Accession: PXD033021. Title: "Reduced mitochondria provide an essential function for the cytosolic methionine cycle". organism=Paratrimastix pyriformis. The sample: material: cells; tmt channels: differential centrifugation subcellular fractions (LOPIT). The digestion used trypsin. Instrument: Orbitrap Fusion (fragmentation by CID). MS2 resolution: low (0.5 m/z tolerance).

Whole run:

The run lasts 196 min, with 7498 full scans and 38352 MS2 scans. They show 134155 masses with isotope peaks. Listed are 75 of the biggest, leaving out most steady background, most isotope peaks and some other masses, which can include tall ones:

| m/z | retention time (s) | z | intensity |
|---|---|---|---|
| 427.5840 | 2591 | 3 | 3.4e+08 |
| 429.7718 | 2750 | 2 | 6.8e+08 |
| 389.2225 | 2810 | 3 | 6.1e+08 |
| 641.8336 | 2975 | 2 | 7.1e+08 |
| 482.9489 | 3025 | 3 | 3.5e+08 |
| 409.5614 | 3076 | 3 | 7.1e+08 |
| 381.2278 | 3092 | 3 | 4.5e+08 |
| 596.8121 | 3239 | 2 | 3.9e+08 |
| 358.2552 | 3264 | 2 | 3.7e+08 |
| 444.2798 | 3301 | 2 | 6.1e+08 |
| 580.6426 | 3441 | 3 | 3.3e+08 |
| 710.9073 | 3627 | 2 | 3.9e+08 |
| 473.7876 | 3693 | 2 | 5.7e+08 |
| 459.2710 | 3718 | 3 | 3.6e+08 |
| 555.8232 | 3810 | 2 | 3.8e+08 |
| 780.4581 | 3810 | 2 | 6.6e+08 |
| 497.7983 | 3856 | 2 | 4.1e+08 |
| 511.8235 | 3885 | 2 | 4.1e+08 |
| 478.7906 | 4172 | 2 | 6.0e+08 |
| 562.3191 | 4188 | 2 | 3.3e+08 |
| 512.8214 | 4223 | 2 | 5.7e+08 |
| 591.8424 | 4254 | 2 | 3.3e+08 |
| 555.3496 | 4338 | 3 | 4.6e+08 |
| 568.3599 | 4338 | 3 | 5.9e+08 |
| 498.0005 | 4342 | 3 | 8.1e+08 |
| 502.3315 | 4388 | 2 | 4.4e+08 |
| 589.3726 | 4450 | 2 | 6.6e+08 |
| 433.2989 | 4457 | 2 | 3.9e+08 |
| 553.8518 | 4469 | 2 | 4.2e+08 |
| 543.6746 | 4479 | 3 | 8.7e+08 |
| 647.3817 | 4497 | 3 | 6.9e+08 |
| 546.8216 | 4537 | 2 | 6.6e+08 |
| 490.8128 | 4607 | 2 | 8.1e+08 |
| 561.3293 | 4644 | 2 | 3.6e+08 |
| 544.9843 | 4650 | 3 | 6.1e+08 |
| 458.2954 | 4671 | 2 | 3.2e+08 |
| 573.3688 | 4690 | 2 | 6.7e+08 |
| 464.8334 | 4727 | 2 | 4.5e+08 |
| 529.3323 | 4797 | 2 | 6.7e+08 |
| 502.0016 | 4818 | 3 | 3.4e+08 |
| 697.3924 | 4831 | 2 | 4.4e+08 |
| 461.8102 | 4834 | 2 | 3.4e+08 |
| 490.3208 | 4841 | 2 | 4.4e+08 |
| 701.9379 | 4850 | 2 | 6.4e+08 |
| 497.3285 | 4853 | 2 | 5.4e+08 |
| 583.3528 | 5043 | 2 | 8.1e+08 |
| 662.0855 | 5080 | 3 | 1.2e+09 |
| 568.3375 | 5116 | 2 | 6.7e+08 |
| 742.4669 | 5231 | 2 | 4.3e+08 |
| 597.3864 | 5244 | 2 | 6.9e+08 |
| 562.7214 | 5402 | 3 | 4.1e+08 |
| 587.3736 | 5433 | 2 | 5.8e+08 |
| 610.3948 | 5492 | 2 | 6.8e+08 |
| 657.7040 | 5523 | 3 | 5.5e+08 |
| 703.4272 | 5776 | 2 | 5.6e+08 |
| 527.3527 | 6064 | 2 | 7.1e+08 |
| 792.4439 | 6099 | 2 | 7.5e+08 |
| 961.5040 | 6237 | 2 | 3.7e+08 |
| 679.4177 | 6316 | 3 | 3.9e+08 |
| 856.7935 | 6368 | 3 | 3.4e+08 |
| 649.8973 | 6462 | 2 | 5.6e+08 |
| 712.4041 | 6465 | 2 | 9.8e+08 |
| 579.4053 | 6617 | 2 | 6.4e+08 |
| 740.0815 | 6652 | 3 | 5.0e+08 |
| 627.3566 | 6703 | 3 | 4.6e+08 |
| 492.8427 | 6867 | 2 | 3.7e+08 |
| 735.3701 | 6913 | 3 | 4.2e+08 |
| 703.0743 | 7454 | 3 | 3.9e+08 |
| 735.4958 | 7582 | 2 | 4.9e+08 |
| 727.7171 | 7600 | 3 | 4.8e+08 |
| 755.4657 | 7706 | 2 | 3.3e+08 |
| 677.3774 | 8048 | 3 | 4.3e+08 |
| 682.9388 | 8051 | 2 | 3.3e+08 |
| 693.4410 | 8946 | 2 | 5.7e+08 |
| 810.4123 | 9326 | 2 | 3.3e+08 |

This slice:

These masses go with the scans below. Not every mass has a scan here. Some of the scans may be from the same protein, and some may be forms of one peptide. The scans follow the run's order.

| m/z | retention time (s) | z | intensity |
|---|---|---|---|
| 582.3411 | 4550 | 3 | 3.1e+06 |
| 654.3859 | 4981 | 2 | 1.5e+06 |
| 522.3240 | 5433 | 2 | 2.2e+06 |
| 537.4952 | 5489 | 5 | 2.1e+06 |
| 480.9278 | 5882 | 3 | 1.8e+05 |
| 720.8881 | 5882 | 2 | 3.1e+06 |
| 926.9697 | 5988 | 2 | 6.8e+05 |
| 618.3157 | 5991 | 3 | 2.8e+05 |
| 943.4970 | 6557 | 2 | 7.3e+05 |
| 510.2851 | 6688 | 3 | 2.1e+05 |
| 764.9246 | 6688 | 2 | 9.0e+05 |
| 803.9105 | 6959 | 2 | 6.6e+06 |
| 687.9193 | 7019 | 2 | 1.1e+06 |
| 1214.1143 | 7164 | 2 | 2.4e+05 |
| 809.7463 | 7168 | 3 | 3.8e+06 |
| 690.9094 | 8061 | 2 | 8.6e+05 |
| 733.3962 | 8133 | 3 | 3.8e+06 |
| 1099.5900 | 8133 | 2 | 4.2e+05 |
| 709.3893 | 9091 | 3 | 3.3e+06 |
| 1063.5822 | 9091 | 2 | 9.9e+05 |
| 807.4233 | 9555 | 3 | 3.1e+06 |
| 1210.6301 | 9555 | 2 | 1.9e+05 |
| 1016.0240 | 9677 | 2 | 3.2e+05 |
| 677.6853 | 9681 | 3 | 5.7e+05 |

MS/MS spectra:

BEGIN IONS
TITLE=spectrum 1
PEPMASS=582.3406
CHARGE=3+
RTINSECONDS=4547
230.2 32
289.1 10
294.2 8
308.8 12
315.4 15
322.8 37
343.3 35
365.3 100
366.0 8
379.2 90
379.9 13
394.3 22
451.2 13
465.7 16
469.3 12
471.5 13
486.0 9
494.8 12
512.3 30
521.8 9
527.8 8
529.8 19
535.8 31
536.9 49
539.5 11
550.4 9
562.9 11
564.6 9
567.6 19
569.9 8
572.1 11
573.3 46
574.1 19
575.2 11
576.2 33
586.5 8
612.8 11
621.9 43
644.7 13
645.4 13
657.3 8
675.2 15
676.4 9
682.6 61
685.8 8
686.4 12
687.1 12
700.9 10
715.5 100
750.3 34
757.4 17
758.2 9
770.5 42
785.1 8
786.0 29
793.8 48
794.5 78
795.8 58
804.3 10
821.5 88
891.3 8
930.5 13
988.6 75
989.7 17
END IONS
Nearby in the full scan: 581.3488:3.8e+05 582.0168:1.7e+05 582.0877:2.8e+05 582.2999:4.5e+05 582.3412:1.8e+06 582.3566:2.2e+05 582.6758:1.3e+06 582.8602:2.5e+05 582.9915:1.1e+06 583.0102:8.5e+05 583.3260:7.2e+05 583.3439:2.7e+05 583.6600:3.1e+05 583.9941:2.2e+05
Peak identities:
| m/z | ion |
|---|---|
| 675.2 | y6+ |
| 804.3 | y7+ +E |
| 891.3 | y8+ +S |
| 988.6 | y9+ +P |
| 494.8 | y9++ |
| 294.2 | b1++ +(tmt)-K(tmt) |
| 322.8 | b2++ +G |
| 757.4 | b3+ +L |
| 379.2 | b3++ |
| 471.5 | b5++ +PS |
| 535.8 | b6++ +E |
| 586.5 | b7++ +T |
| 621.9 | b8++ +A |
| 750.3 | b10++ +WA |
| 786.0 | b11++ +A |
| 527.8 | b6-NH3++ |
| 676.4 | y6+ iso1 |
| 989.7 | y9+ iso1 |
Putative IDs:
1) (tmt)-K(tmt)GLPSETAWAAR (99%)
From: Phosphoenolpyruvate synthase (PAPYR_1266, A0ABQ8UWG6)

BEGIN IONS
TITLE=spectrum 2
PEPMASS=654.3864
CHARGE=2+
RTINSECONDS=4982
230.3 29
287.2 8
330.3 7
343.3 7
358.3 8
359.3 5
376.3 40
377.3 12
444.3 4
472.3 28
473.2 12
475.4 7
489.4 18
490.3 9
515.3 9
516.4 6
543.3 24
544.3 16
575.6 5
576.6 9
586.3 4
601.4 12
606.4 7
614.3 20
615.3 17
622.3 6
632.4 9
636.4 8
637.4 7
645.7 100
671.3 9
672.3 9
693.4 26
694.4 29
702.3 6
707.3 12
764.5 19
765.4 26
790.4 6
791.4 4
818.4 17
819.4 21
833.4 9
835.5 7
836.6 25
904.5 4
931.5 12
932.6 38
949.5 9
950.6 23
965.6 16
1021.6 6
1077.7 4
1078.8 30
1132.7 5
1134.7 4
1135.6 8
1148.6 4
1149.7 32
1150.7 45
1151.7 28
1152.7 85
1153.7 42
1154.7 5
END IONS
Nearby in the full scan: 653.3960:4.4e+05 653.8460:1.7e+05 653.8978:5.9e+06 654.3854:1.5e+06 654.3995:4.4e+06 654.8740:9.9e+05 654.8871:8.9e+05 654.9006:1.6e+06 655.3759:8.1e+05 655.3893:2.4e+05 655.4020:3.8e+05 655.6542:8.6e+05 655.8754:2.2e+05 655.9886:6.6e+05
Peak identities:
| m/z | ion |
|---|---|
| 376.3 | y1+ +K(tmt) |
| 475.4 | y2+ +V |
| 606.4 | y3+ +M |
| 707.3 | y4+ +T |
| 836.6 | y5+ +E |
| 965.6 | y6+ +E |
| 343.3 | b1+ +(tmt)-I |
| 472.3 | b2+ +E |
| 601.4 | b3+ +E |
| 702.3 | b4+ +T |
| 833.4 | b5+ +M |
| 932.6 | b6+ +V |
| 358.3 | y1-H2O+ |
| 444.3 | a2+ |
| 904.5 | a6+ |
| 645.7 | p-H2O++ |
| 377.3 | y1+ iso1 |
| 473.2 | b2+ iso1 |
Putative IDs:
1) (tmt)-IEETMVK(tmt) (85%)
From: RNA-binding protein Luc7 2 (PAPYR_2228, A0ABQ8UTZ1)

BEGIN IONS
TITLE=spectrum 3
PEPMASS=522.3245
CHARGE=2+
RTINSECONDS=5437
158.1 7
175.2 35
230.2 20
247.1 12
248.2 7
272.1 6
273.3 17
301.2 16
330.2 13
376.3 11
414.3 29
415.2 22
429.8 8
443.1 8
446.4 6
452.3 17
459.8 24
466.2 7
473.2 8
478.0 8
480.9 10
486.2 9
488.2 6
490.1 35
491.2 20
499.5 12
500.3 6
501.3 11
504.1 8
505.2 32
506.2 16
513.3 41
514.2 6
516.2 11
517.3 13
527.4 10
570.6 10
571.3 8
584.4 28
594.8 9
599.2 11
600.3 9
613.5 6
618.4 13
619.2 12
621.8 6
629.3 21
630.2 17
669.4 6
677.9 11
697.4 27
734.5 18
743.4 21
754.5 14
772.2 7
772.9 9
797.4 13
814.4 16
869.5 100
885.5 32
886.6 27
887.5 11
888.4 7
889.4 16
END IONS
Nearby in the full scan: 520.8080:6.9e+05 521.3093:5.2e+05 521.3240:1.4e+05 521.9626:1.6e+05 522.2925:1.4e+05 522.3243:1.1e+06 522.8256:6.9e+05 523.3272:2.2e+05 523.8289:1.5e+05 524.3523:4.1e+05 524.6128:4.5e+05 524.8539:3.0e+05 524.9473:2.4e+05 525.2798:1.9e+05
Peak identities:
| m/z | ion |
|---|---|
| 175.2 | y1+ +R |
| 517.3 | y5+ |
| 743.4 | y7+ +LL |
| 301.2 | b1+ +(tmt)-A |
| 414.3 | b2+ +L |
| 527.4 | b3+ +L |
| 584.4 | b4+ +G |
| 697.4 | b5+ +L |
| 754.5 | b6+ +G |
| 869.5 | b7+ +D |
| 158.1 | y1-NH3+ |
| 272.1 | y2-H2O+ |
| 443.1 | y4-NH3+ |
| 273.3 | a1+ |
| 513.3 | p-H2O++ |
Putative IDs:
1) (tmt)-ALLGLGDR (99%)
From: Phosphoenolpyruvate synthase (PAPYR_1266, A0ABQ8UWG6)

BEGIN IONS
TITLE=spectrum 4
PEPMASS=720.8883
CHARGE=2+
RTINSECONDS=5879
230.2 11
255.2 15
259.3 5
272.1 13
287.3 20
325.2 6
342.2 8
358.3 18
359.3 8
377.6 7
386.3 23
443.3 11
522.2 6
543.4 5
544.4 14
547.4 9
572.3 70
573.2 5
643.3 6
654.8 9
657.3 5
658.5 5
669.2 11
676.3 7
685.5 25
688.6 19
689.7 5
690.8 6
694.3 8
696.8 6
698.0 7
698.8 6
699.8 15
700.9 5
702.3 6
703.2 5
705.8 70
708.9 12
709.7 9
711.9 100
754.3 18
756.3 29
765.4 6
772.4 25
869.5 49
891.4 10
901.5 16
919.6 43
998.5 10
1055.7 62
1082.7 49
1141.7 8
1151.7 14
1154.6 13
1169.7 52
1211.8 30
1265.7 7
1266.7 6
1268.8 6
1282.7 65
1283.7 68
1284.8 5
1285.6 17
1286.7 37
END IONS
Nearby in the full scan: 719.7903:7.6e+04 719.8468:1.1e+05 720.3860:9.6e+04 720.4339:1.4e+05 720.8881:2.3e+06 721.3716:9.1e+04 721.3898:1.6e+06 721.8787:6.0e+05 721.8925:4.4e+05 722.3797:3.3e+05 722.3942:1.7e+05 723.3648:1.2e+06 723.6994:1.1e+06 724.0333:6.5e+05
Peak identities:
| m/z | ion |
|---|---|
| 272.1 | y2+ +PR |
| 522.2 | y4+ +YS |
| 669.2 | y5+ +F |
| 756.3 | y6+ +S |
| 869.5 | y7+ +I |
| 998.5 | y8+ +E |
| 1055.7 | y9+ +G |
| 1154.6 | y10+ +V |
| 287.3 | b1+ +(tmt)-G |
| 386.3 | b2+ +V |
| 443.3 | b3+ +G |
| 572.3 | b4+ +E |
| 685.5 | b5+ +I |
| 772.4 | b6+ +S |
| 919.6 | b7+ +F |
| 1082.7 | b8+ +Y |
| 1169.7 | b9+ +S |
| 255.2 | y2-NH3+ |
| 342.2 | y3-NH3+ |
| 901.5 | b7-H2O+ |
| 1151.7 | b9-H2O+ |
| 259.3 | a1+ |
| 358.3 | a2+ |
| 544.4 | a4+ |
| 1141.7 | a9+ |
| 711.9 | p-H2O++ |
| 573.2 | b4+ iso1 |
Putative IDs:
1) (tmt)-GVGEISFYSPR (99%)
From: Phosphoenolpyruvate synthase (PAPYR_1266, A0ABQ8UWG6)

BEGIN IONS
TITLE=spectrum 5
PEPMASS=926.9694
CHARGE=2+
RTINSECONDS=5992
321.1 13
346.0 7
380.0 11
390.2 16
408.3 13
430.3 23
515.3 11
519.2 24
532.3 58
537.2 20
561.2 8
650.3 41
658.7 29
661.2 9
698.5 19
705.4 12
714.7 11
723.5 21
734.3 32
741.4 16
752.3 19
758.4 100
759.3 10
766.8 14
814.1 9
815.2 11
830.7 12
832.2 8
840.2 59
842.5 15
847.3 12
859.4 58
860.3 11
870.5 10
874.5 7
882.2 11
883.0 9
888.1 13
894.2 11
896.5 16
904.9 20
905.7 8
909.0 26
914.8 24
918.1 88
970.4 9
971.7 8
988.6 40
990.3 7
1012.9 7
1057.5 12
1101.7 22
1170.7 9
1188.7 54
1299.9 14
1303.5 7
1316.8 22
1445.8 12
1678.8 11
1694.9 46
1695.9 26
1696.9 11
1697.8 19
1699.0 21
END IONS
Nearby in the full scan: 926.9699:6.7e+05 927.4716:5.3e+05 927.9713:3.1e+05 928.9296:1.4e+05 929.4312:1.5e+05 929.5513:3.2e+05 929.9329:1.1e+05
Peak identities:
| m/z | ion |
|---|---|
| 532.3 | y2+ +K(tmt)R |
| 758.4 | y4+ +PE |
| 859.4 | y5+ +T |
| 988.6 | y6+ +E |
| 1101.7 | y7+ +L |
| 1188.7 | y8+ +S |
| 1316.8 | y9+ +Q |
| 1445.8 | y10+ +E |
| 723.5 | y10++ |
| 766.8 | y11++ +S |
| 321.1 | b2+ +(ac)-MF |
| 537.2 | b4+ +SE |
| 752.3 | b6+ +QS |
| 1678.8 | b12+ |
| 515.3 | y2-NH3+ |
| 741.4 | y4-NH3+ |
| 842.5 | y5-NH3+ |
| 1170.7 | y8-H2O+ |
| 390.2 | b3-H2O+ |
| 519.2 | b4-H2O+ |
| 734.3 | b6-H2O+ |
| 847.3 | b7-H2O+ |
| 1303.5 | b11-H2O+ |
| 840.2 | b12++ or y12++ |
| 918.1 | p-H2O++ |
| 759.3 | y4+ iso1 |
| 860.3 | y5+ iso1 |
Putative IDs:
1) (ac)-MFSEQSLETPEK(tmt)R (99%)
From: Gamma-secretase subunit PEN-2 (PAPYR_4746, A0ABQ8UJ21)

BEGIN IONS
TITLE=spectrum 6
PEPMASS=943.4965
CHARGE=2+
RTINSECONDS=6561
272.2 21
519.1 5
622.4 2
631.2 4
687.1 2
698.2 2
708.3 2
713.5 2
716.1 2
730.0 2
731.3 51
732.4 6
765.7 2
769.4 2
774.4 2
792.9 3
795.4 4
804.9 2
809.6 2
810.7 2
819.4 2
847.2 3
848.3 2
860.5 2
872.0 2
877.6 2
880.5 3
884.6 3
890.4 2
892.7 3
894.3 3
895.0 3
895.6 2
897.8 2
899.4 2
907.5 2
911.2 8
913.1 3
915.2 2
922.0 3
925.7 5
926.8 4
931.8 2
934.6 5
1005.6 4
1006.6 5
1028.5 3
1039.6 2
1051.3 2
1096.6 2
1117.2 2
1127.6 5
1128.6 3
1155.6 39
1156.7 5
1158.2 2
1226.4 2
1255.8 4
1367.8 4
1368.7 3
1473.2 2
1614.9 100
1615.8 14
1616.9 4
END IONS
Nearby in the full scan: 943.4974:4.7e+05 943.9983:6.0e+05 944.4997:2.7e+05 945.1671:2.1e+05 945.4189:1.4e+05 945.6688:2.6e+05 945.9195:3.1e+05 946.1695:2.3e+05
Peak identities:
| m/z | ion |
|---|---|
| 272.2 | y2+ +PR |
| 631.2 | y5+ +PFD |
| 1155.6 | y11+ |
| 1367.8 | y13+ +PD |
| 519.1 | b3+ +(tmt)-STT |
| 731.3 | b5+ +PD |
| 1028.5 | b8+ +PSL |
| 1127.6 | b9+ +V |
| 1255.8 | b11+ +GA |
| 1614.9 | b14+ +PFD |
| 934.6 | p-H2O++ |
| 732.4 | b5+ iso1 |
| 1128.6 | b9+ iso1 |
| 1368.7 | y13+ iso1 |
| 1615.8 | b14+ iso1 |
Putative IDs:
1) (tmt)-STTPDPSLVGAPFDPR (80%)
From: Phosphoenolpyruvate synthase (PAPYR_1266, A0ABQ8UWG6), if the peptide is right

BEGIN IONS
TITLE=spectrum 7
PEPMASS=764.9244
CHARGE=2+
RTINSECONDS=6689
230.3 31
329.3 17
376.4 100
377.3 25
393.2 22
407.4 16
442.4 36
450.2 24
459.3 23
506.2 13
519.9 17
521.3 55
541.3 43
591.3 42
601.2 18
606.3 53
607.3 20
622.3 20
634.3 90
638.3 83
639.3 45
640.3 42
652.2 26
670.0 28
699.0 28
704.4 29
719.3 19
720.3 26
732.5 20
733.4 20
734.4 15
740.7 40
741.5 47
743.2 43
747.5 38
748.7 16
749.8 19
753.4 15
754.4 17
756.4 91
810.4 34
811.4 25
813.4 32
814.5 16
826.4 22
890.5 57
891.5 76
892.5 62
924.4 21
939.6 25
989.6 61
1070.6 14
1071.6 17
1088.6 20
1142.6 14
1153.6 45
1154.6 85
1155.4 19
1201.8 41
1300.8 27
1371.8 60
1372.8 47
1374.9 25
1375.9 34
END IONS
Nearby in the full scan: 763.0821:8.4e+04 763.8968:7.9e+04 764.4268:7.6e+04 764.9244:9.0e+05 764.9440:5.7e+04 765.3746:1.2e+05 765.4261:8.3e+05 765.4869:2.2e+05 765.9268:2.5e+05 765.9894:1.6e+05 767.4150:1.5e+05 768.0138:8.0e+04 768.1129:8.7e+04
Peak identities:
| m/z | ion |
|---|---|
| 376.4 | y1+ +K(tmt) |
| 638.3 | y3+ +FD |
| 753.4 | y4+ +D |
| 810.4 | y5+ +G |
| 1070.6 | y7+ +FL |
| 622.3 | y9++ +TA |
| 459.3 | b3+ +(tmt)-GTA |
| 606.3 | b4+ +F |
| 719.3 | b5+ +L |
| 891.5 | b7+ +GD |
| 1153.6 | b9+ +FD |
| 377.3 | y1+ iso1 |
| 607.3 | b4+ iso1 |
| 639.3 | y3+ iso1 |
Putative IDs:
1) (tmt)-GTAFLGDFDK(tmt) (99%)
From: Phosphoenolpyruvate synthase (PAPYR_1266, A0ABQ8UWG6)

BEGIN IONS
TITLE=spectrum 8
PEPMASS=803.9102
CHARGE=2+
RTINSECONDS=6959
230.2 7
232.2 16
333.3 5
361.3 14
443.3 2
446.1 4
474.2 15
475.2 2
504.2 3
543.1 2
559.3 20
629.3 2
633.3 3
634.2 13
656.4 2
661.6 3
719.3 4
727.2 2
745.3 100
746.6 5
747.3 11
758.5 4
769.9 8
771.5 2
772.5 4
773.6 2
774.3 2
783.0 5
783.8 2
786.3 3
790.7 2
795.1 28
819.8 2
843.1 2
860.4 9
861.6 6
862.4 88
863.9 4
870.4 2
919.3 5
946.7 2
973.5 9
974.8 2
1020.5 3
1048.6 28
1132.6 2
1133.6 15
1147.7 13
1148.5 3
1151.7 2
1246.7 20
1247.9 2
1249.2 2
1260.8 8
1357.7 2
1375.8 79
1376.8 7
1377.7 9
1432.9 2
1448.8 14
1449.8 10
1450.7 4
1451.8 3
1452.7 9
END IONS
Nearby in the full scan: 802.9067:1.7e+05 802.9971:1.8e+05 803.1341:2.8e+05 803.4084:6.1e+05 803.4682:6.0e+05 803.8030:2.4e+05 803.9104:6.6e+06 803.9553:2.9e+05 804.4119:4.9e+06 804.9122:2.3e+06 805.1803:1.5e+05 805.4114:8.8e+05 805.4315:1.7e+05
Peak identities:
| m/z | ion |
|---|---|
| 232.2 | y2+ +GR |
| 559.3 | y5+ +VLD |
| 745.3 | y7+ +GE |
| 860.4 | y8+ +D |
| 973.5 | y9+ +L |
| 1133.6 | y10+ +C(cam) |
| 1246.7 | y11+ +I |
| 361.3 | b1+ +(tmt)-M |
| 474.2 | b2+ +I |
| 634.2 | b3+ +C(cam) |
| 747.3 | b4+ +L |
| 862.4 | b5+ +D |
| 1048.6 | b7+ +GE |
| 1147.7 | b8+ +V |
| 1260.8 | b9+ +L |
| 1375.8 | b10+ +D |
| 1432.9 | b11+ +G |
| 443.3 | y4-NH3+ |
| 1357.7 | b10-H2O+ |
| 333.3 | a1+ |
| 719.3 | a4+ |
| 795.1 | p-H2O++ |
| 475.2 | b2+ iso1 |
| 861.6 | y8+ iso1 |
| 1148.5 | b8+ iso1 |
| 1247.9 | y11+ iso1 |
| 1376.8 | b10+ iso1 |
Putative IDs:
1) (tmt)-MIC(cam)LDGEVLDGR (99%)
From: Phosphoenolpyruvate synthase (PAPYR_1266, A0ABQ8UWG6)

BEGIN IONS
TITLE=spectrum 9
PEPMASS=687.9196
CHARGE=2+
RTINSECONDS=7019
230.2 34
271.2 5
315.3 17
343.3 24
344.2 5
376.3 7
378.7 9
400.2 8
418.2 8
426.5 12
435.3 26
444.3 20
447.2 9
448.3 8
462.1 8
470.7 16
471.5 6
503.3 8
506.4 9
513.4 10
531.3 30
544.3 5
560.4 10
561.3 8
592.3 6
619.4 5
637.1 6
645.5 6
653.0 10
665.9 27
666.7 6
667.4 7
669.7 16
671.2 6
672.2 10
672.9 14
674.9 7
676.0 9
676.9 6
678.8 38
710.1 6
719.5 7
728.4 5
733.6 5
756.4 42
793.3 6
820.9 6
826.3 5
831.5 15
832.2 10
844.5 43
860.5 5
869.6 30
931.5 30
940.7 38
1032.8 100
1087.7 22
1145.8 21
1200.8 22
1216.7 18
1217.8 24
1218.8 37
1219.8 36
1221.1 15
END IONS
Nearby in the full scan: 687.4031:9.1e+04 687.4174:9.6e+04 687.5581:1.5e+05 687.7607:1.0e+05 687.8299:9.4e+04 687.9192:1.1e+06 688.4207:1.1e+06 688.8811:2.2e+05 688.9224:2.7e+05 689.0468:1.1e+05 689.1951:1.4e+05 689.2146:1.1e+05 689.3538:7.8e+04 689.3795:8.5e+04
Peak identities:
| m/z | ion |
|---|---|
| 435.3 | y3+ +FLR |
| 506.4 | y4+ +A |
| 619.4 | y5+ +L |
| 844.5 | y7+ +PQ |
| 931.5 | y8+ +S |
| 1032.8 | y9+ +T |
| 343.3 | b1+ +(tmt)-L |
| 444.3 | b2+ +T |
| 531.3 | b3+ +S |
| 756.4 | b5+ +PQ |
| 869.6 | b6+ +L |
| 940.7 | b7+ +A |
| 1087.7 | b8+ +F |
| 1200.8 | b9+ +L |
| 271.2 | y2-NH3+ |
| 418.2 | y3-NH3+ |
| 513.4 | b3-H2O+ |
| 315.3 | a1+ |
| 503.3 | a3+ |
| 728.4 | a5+ |
| 678.8 | p-H2O++ |
Putative IDs:
1) (tmt)-LTSPQLAFLR (99%)
From: CBL-interacting serine/threonine-protein kinase 15 (PAPYR_2777, A0ABQ8UP48)

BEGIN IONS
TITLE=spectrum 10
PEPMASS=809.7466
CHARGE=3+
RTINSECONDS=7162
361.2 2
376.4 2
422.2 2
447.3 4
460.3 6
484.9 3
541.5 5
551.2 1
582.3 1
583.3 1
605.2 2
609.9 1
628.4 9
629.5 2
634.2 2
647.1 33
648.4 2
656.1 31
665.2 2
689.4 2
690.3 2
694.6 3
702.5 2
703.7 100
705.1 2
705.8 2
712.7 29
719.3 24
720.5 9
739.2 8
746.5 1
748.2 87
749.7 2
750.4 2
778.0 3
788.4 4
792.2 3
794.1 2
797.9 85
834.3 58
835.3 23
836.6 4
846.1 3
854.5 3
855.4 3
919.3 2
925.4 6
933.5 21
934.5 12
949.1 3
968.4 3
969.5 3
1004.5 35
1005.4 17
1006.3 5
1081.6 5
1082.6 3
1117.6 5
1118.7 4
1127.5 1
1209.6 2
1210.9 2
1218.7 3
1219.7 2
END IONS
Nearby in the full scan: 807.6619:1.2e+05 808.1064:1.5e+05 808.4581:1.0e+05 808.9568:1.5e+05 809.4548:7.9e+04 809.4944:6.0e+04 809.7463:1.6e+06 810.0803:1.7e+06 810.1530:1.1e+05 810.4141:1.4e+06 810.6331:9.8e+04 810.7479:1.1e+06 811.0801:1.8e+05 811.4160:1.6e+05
Peak identities:
| m/z | ion |
|---|---|
| 422.2 | y3+ +C(cam)SR |
| 551.2 | y4+ +E |
| 719.3 | y6+ +PA |
| 834.3 | y7+ +D |
| 933.5 | y8+ +V |
| 1004.5 | y9+ +A |
| 1117.6 | y10+ +I |
| 1218.7 | y11+ +T |
| 361.2 | b1+ +(tmt)-M |
| 460.3 | b2+ +V |
| 628.4 | b4+ +PA |
| 854.5 | b6+ +PE |
| 968.4 | b8+ +GG |
| 1081.6 | b9+ +L |
| 1209.6 | b10+ +Q |
| 656.1 | b11++ +T |
| 712.7 | b12++ +I |
| 748.2 | b13++ +A |
| 797.9 | b14++ +V |
| 647.1 | b11-H2O++ |
| 703.7 | b12-H2O++ |
| 788.4 | b14-H2O++ |
| 846.1 | b15-H2O++ |
| 629.5 | b4+ iso1 |
| 720.5 | y6+ iso1 |
| 835.3 | y7+ iso1 |
| 934.5 | y8+ iso1 |
| 969.5 | b8+ iso1 |
| 1005.4 | y9+ iso1 |
| 1082.6 | b9+ iso1 |
| 1118.7 | y10+ iso1 |
| 1219.7 | y11+ iso1 |
Putative IDs:
1) (tmt)-MVPAPEGGLQTIAVDPAEC(cam)SR (99%)
From: Phosphoenolpyruvate synthase (PAPYR_1266, A0ABQ8UWG6)

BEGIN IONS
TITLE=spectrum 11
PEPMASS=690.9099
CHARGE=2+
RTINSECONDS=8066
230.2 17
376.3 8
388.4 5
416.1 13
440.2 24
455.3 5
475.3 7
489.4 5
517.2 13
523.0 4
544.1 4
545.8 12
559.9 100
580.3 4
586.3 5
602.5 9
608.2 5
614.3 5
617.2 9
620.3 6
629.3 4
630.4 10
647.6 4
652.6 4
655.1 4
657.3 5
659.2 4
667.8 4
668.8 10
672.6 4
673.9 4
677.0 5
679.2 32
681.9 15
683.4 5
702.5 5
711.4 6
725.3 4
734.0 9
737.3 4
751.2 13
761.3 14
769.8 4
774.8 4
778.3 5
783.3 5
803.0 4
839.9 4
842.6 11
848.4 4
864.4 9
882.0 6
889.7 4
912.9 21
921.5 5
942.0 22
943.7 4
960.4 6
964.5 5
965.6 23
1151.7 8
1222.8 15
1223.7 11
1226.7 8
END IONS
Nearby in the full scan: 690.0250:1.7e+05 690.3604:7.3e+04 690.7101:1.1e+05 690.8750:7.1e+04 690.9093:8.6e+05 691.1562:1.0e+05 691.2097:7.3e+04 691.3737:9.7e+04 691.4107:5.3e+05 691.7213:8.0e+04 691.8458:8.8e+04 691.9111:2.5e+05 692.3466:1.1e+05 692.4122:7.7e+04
Peak identities:
| m/z | ion |
|---|---|
| 620.3 | y3+ +K(tmt)PF |
| 751.2 | y4+ +M |
| 376.3 | y4++ |
| 864.4 | y5+ +L |
| 965.6 | y6+ +T |
| 416.1 | b1+ +(tmt)-W |
| 517.2 | b2+ +T |
| 630.4 | b3+ +L |
| 761.3 | b4+ +M |
| 559.9 | b5++ +K(tmt) |
| 388.4 | a1+ |
| 489.4 | a2+ |
| 602.5 | a3+ or y3-H2O+ |
| 681.9 | p-H2O++ |
Putative IDs:
1) (tmt)-WTLMK(tmt)PF (98%)
From: Phosphoenolpyruvate synthase (PAPYR_1266, A0ABQ8UWG6)

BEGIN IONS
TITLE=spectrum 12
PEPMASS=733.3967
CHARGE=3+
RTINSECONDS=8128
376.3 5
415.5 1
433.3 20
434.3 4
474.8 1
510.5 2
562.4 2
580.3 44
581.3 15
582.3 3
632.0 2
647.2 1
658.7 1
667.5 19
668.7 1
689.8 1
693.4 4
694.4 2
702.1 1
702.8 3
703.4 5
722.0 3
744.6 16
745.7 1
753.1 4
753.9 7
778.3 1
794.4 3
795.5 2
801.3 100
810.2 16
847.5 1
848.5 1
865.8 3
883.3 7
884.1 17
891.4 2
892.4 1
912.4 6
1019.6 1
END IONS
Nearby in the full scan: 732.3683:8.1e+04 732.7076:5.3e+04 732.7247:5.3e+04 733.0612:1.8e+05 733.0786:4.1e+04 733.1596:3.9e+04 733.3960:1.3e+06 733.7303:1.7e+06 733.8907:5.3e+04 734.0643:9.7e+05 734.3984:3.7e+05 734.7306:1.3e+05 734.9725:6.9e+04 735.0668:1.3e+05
Peak identities:
| m/z | ion |
|---|---|
| 376.3 | y1+ +K(tmt) |
| 433.3 | y2+ +G |
| 580.3 | y3+ +F |
| 693.4 | y4+ +I |
| 794.4 | y5+ +T |
| 667.5 | b12++ |
| 810.2 | b15++ +ATI |
| 562.4 | y3-H2O+ |
| 744.6 | b14-H2O++ |
| 801.3 | b15-H2O++ |
| 434.3 | y2+ iso1 |
| 581.3 | y3+ iso1 |
| 694.4 | y4+ iso1 |
Putative IDs:
1) (tmt)-GGATMMLGADQAATIFGK(tmt) (99%)
From: Phosphoenolpyruvate synthase (PAPYR_1266, A0ABQ8UWG6)

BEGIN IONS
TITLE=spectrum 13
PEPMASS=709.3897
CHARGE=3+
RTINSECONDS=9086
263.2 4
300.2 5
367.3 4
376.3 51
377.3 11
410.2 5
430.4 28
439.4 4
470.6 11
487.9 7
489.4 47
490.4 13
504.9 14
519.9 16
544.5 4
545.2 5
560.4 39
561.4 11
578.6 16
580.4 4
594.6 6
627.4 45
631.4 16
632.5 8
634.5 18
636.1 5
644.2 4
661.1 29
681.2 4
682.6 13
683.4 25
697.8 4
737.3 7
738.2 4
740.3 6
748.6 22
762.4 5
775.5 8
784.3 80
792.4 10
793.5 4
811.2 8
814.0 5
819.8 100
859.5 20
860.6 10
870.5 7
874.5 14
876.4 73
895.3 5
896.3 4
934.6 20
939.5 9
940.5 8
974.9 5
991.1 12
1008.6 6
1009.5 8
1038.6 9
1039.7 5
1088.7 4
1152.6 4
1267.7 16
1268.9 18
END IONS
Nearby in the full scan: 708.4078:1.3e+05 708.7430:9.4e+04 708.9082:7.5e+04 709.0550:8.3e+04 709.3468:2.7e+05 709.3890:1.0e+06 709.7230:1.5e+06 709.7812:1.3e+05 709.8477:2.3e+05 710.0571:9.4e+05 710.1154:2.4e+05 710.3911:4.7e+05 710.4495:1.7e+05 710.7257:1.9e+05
Peak identities:
| m/z | ion |
|---|---|
| 376.3 | y1+ +K(tmt) |
| 489.4 | y2+ +I |
| 560.4 | y3+ +A |
| 631.4 | y4+ +A |
| 762.4 | y5+ +M |
| 859.5 | y6+ +P |
| 430.4 | y6++ |
| 487.9 | y7++ +D |
| 1088.7 | y8+ +N |
| 594.6 | y9++ +V |
| 792.4 | b5+ |
| 939.5 | b6+ +F |
| 1038.6 | b7+ +V |
| 519.9 | b7++ |
| 1152.6 | b8+ +N |
| 1267.7 | b9+ +D |
| 634.5 | b9++ |
| 748.6 | b11++ +PM |
| 784.3 | b12++ +A |
| 819.8 | b13++ +A |
| 876.4 | b14++ +I |
| 561.4 | y3+ iso1 |
| 632.5 | y4+ iso1 |
| 793.5 | b5+ iso1 |
| 860.6 | y6+ iso1 |
| 1039.7 | b7+ iso1 |
Putative IDs:
1) (tmt)-FIGNMFVNDPMAAIK(tmt) (99%)
From: Phosphoenolpyruvate synthase (PAPYR_1266, A0ABQ8UWG6)

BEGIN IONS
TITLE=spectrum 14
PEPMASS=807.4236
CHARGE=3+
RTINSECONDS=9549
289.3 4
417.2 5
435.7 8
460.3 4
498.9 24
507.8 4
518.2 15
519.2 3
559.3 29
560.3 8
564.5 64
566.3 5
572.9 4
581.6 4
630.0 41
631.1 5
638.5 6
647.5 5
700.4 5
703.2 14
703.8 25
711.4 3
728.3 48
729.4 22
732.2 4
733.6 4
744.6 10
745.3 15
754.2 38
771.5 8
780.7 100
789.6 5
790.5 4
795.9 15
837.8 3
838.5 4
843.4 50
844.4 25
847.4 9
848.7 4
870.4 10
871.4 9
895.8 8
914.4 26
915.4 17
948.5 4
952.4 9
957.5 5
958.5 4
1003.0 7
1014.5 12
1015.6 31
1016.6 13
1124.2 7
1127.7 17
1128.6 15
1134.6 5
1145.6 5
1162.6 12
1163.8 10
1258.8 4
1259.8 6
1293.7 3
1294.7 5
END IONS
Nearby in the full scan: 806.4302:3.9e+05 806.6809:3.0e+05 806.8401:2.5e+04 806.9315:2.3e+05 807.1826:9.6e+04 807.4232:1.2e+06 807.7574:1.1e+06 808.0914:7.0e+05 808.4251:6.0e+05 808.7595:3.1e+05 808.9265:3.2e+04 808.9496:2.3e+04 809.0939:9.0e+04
Peak identities:
| m/z | ion |
|---|---|
| 289.3 | y2+ +NR |
| 417.2 | y3+ +Q |
| 518.2 | y4+ +T |
| 728.3 | y6+ +PL |
| 843.4 | y7+ +D |
| 914.4 | y8+ +A |
| 1015.6 | y9+ +T |
| 1162.6 | y10+ +F |
| 1293.7 | y11+ +M |
| 647.5 | y11++ |
| 460.3 | b2+ +(tmt)-MV |
| 559.3 | b3+ +V |
| 771.5 | b5+ +PD |
| 870.4 | b6+ +V |
| 435.7 | b6++ |
| 957.5 | b7+ +S |
| 1014.5 | b8+ +G |
| 1127.7 | b9+ +I |
| 564.5 | b9++ |
| 1258.8 | b10+ +M |
| 630.0 | b10++ |
| 754.2 | b12++ +FT |
| 789.6 | b13++ +A |
| 847.4 | b14++ +D |
| 895.8 | b15++ +P |
| 952.4 | b16++ +L |
| 711.4 | y6-NH3+ |
| 572.9 | y10-H2O++ |
| 780.7 | b13-H2O++ |
| 703.8 | y12++ or b11++ |
| 519.2 | y4+ iso1 |
| 560.3 | b3+ iso1 |
| 729.4 | y6+ iso1 |
| 844.4 | y7+ iso1 |
| 915.4 | y8+ iso1 |
| 1016.6 | y9+ iso1 |
| 1128.6 | b9+ iso1 |
| 1163.8 | y10+ iso1 |
Putative IDs:
1) (tmt)-MVVPDVSGIMFTADPLTQNR (99%)
From: Phosphoenolpyruvate synthase (PAPYR_1266, A0ABQ8UWG6)

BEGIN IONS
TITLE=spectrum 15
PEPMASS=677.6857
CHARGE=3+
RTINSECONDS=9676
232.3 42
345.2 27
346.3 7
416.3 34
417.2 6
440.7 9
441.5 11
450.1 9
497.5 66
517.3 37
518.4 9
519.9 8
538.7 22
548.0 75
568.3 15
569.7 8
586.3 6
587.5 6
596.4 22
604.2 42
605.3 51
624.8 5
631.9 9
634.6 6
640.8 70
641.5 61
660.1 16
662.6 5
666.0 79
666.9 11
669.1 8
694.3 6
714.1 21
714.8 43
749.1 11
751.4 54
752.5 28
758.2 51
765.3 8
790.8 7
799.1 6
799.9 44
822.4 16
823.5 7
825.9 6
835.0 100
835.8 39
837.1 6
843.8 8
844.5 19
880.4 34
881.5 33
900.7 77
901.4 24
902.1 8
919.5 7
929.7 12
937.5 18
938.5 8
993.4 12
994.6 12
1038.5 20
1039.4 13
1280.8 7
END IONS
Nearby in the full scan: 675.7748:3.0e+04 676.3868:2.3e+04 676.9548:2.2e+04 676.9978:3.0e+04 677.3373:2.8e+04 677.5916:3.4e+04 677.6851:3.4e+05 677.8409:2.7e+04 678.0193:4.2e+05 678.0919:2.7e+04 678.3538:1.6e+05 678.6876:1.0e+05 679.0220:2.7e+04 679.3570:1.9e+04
Peak identities:
| m/z | ion |
|---|---|
| 232.3 | y2+ +GR |
| 345.2 | y3+ +L |
| 416.3 | y4+ +A |
| 517.3 | y5+ +T |
| 604.2 | y6+ +S |
| 751.4 | y7+ +F |
| 822.4 | y8+ +A |
| 937.5 | y9+ +D |
| 1038.5 | y10+ +T |
| 519.9 | y10++ |
| 450.1 | b2+ +(tmt)-GY |
| 694.3 | b4+ +PF |
| 765.3 | b5+ +A |
| 880.4 | b6+ +D |
| 440.7 | b6++ |
| 993.4 | b7+ +I |
| 548.0 | b8++ +T |
| 605.3 | b9++ +D |
| 640.8 | b10++ +A |
| 714.8 | b11++ +F |
| 758.2 | b12++ +S |
| 843.8 | b14++ +TA |
| 900.7 | b15++ +L |
| 586.3 | y6-H2O+ |
| 919.5 | y9-H2O+ |
| 624.8 | y12-H2O++ |
| 538.7 | b8-H2O++ |
| 596.4 | b9-H2O++ |
| 631.9 | b10-H2O++ |
| 749.1 | b12-H2O++ |
| 835.0 | b14-H2O++ |
| 417.2 | y4+ iso1 |
| 518.4 | y5+ iso1 |
| 752.5 | y7+ iso1 |
| 823.5 | y8+ iso1 |
| 938.5 | y9+ iso1 |
| 1039.4 | y10+ iso1 |
Putative IDs:
1) (tmt)-GYPFADITDAFSTALGR (99%)
From: Phosphoenolpyruvate synthase (PAPYR_1266, A0ABQ8UWG6)

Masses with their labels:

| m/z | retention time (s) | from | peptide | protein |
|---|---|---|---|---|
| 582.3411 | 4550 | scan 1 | (tmt)-K(tmt)GLPSETAWAAR | Phosphoenolpyruvate synthase (A0ABQ8UWG6) |
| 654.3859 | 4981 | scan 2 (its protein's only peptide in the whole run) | (tmt)-IEETMVK(tmt) | RNA-binding protein Luc7 2 (A0ABQ8UTZ1) (rests on one peptide) |
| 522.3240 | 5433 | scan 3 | (tmt)-ALLGLGDR | Phosphoenolpyruvate synthase (A0ABQ8UWG6) |
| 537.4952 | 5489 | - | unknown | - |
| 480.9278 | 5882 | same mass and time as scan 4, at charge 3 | (tmt)-GVGEISFYSPR | Phosphoenolpyruvate synthase (A0ABQ8UWG6) |
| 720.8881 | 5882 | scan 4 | (tmt)-GVGEISFYSPR | Phosphoenolpyruvate synthase (A0ABQ8UWG6) |
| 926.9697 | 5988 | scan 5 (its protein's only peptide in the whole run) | (ac)-MFSEQSLETPEK(tmt)R | Gamma-secretase subunit PEN-2 (A0ABQ8UJ21) (rests on one peptide) |
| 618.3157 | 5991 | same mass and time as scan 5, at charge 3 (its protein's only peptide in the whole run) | (ac)-MFSEQSLETPEK(tmt)R | Gamma-secretase subunit PEN-2 (A0ABQ8UJ21) (rests on one peptide) |
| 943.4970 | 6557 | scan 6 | (tmt)-STTPDPSLVGAPFDPR (uncertain) | Phosphoenolpyruvate synthase (A0ABQ8UWG6), if the peptide is right |
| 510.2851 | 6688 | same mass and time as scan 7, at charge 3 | (tmt)-GTAFLGDFDK(tmt) | Phosphoenolpyruvate synthase (A0ABQ8UWG6) |
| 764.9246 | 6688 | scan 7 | (tmt)-GTAFLGDFDK(tmt) | Phosphoenolpyruvate synthase (A0ABQ8UWG6) |
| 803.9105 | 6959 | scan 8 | (tmt)-MIC(cam)LDGEVLDGR | Phosphoenolpyruvate synthase (A0ABQ8UWG6) |
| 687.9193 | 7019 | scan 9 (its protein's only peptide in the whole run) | (tmt)-LTSPQLAFLR | CBL-interacting serine/threonine-protein kinase 15 (A0ABQ8UP48) (rests on one peptide) |
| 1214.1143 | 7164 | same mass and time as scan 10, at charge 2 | (tmt)-MVPAPEGGLQTIAVDPAEC(cam)SR | Phosphoenolpyruvate synthase (A0ABQ8UWG6) |
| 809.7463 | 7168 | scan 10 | (tmt)-MVPAPEGGLQTIAVDPAEC(cam)SR | Phosphoenolpyruvate synthase (A0ABQ8UWG6) |
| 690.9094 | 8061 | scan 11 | (tmt)-WTLMK(tmt)PF | Phosphoenolpyruvate synthase (A0ABQ8UWG6) |
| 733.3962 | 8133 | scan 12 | (tmt)-GGATMMLGADQAATIFGK(tmt) | Phosphoenolpyruvate synthase (A0ABQ8UWG6) |
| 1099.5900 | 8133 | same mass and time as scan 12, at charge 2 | (tmt)-GGATMMLGADQAATIFGK(tmt) | Phosphoenolpyruvate synthase (A0ABQ8UWG6) |
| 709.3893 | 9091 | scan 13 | (tmt)-FIGNMFVNDPMAAIK(tmt) | Phosphoenolpyruvate synthase (A0ABQ8UWG6) |
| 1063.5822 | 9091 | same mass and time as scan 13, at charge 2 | (tmt)-FIGNMFVNDPMAAIK(tmt) | Phosphoenolpyruvate synthase (A0ABQ8UWG6) |
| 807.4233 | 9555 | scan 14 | (tmt)-MVVPDVSGIMFTADPLTQNR | Phosphoenolpyruvate synthase (A0ABQ8UWG6) |
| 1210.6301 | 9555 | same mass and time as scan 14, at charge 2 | (tmt)-MVVPDVSGIMFTADPLTQNR | Phosphoenolpyruvate synthase (A0ABQ8UWG6) |
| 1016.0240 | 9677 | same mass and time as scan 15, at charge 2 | (tmt)-GYPFADITDAFSTALGR | Phosphoenolpyruvate synthase (A0ABQ8UWG6) |
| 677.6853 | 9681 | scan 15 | (tmt)-GYPFADITDAFSTALGR | Phosphoenolpyruvate synthase (A0ABQ8UWG6) |

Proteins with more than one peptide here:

- Scans 1, 3, 4, 7, 8, 10, 11, 12, 13, 14 and 15: 11 peptides of Phosphoenolpyruvate synthase (PAPYR_1266, A0ABQ8UWG6). These scans cover residues 103-114, 185-204, 250-270, 412-428, 433-450, 491-505, 653-662, 671-681, 802-808, 814-821 and 885-896 of its 1680 residues. Scan 6 may belong here too.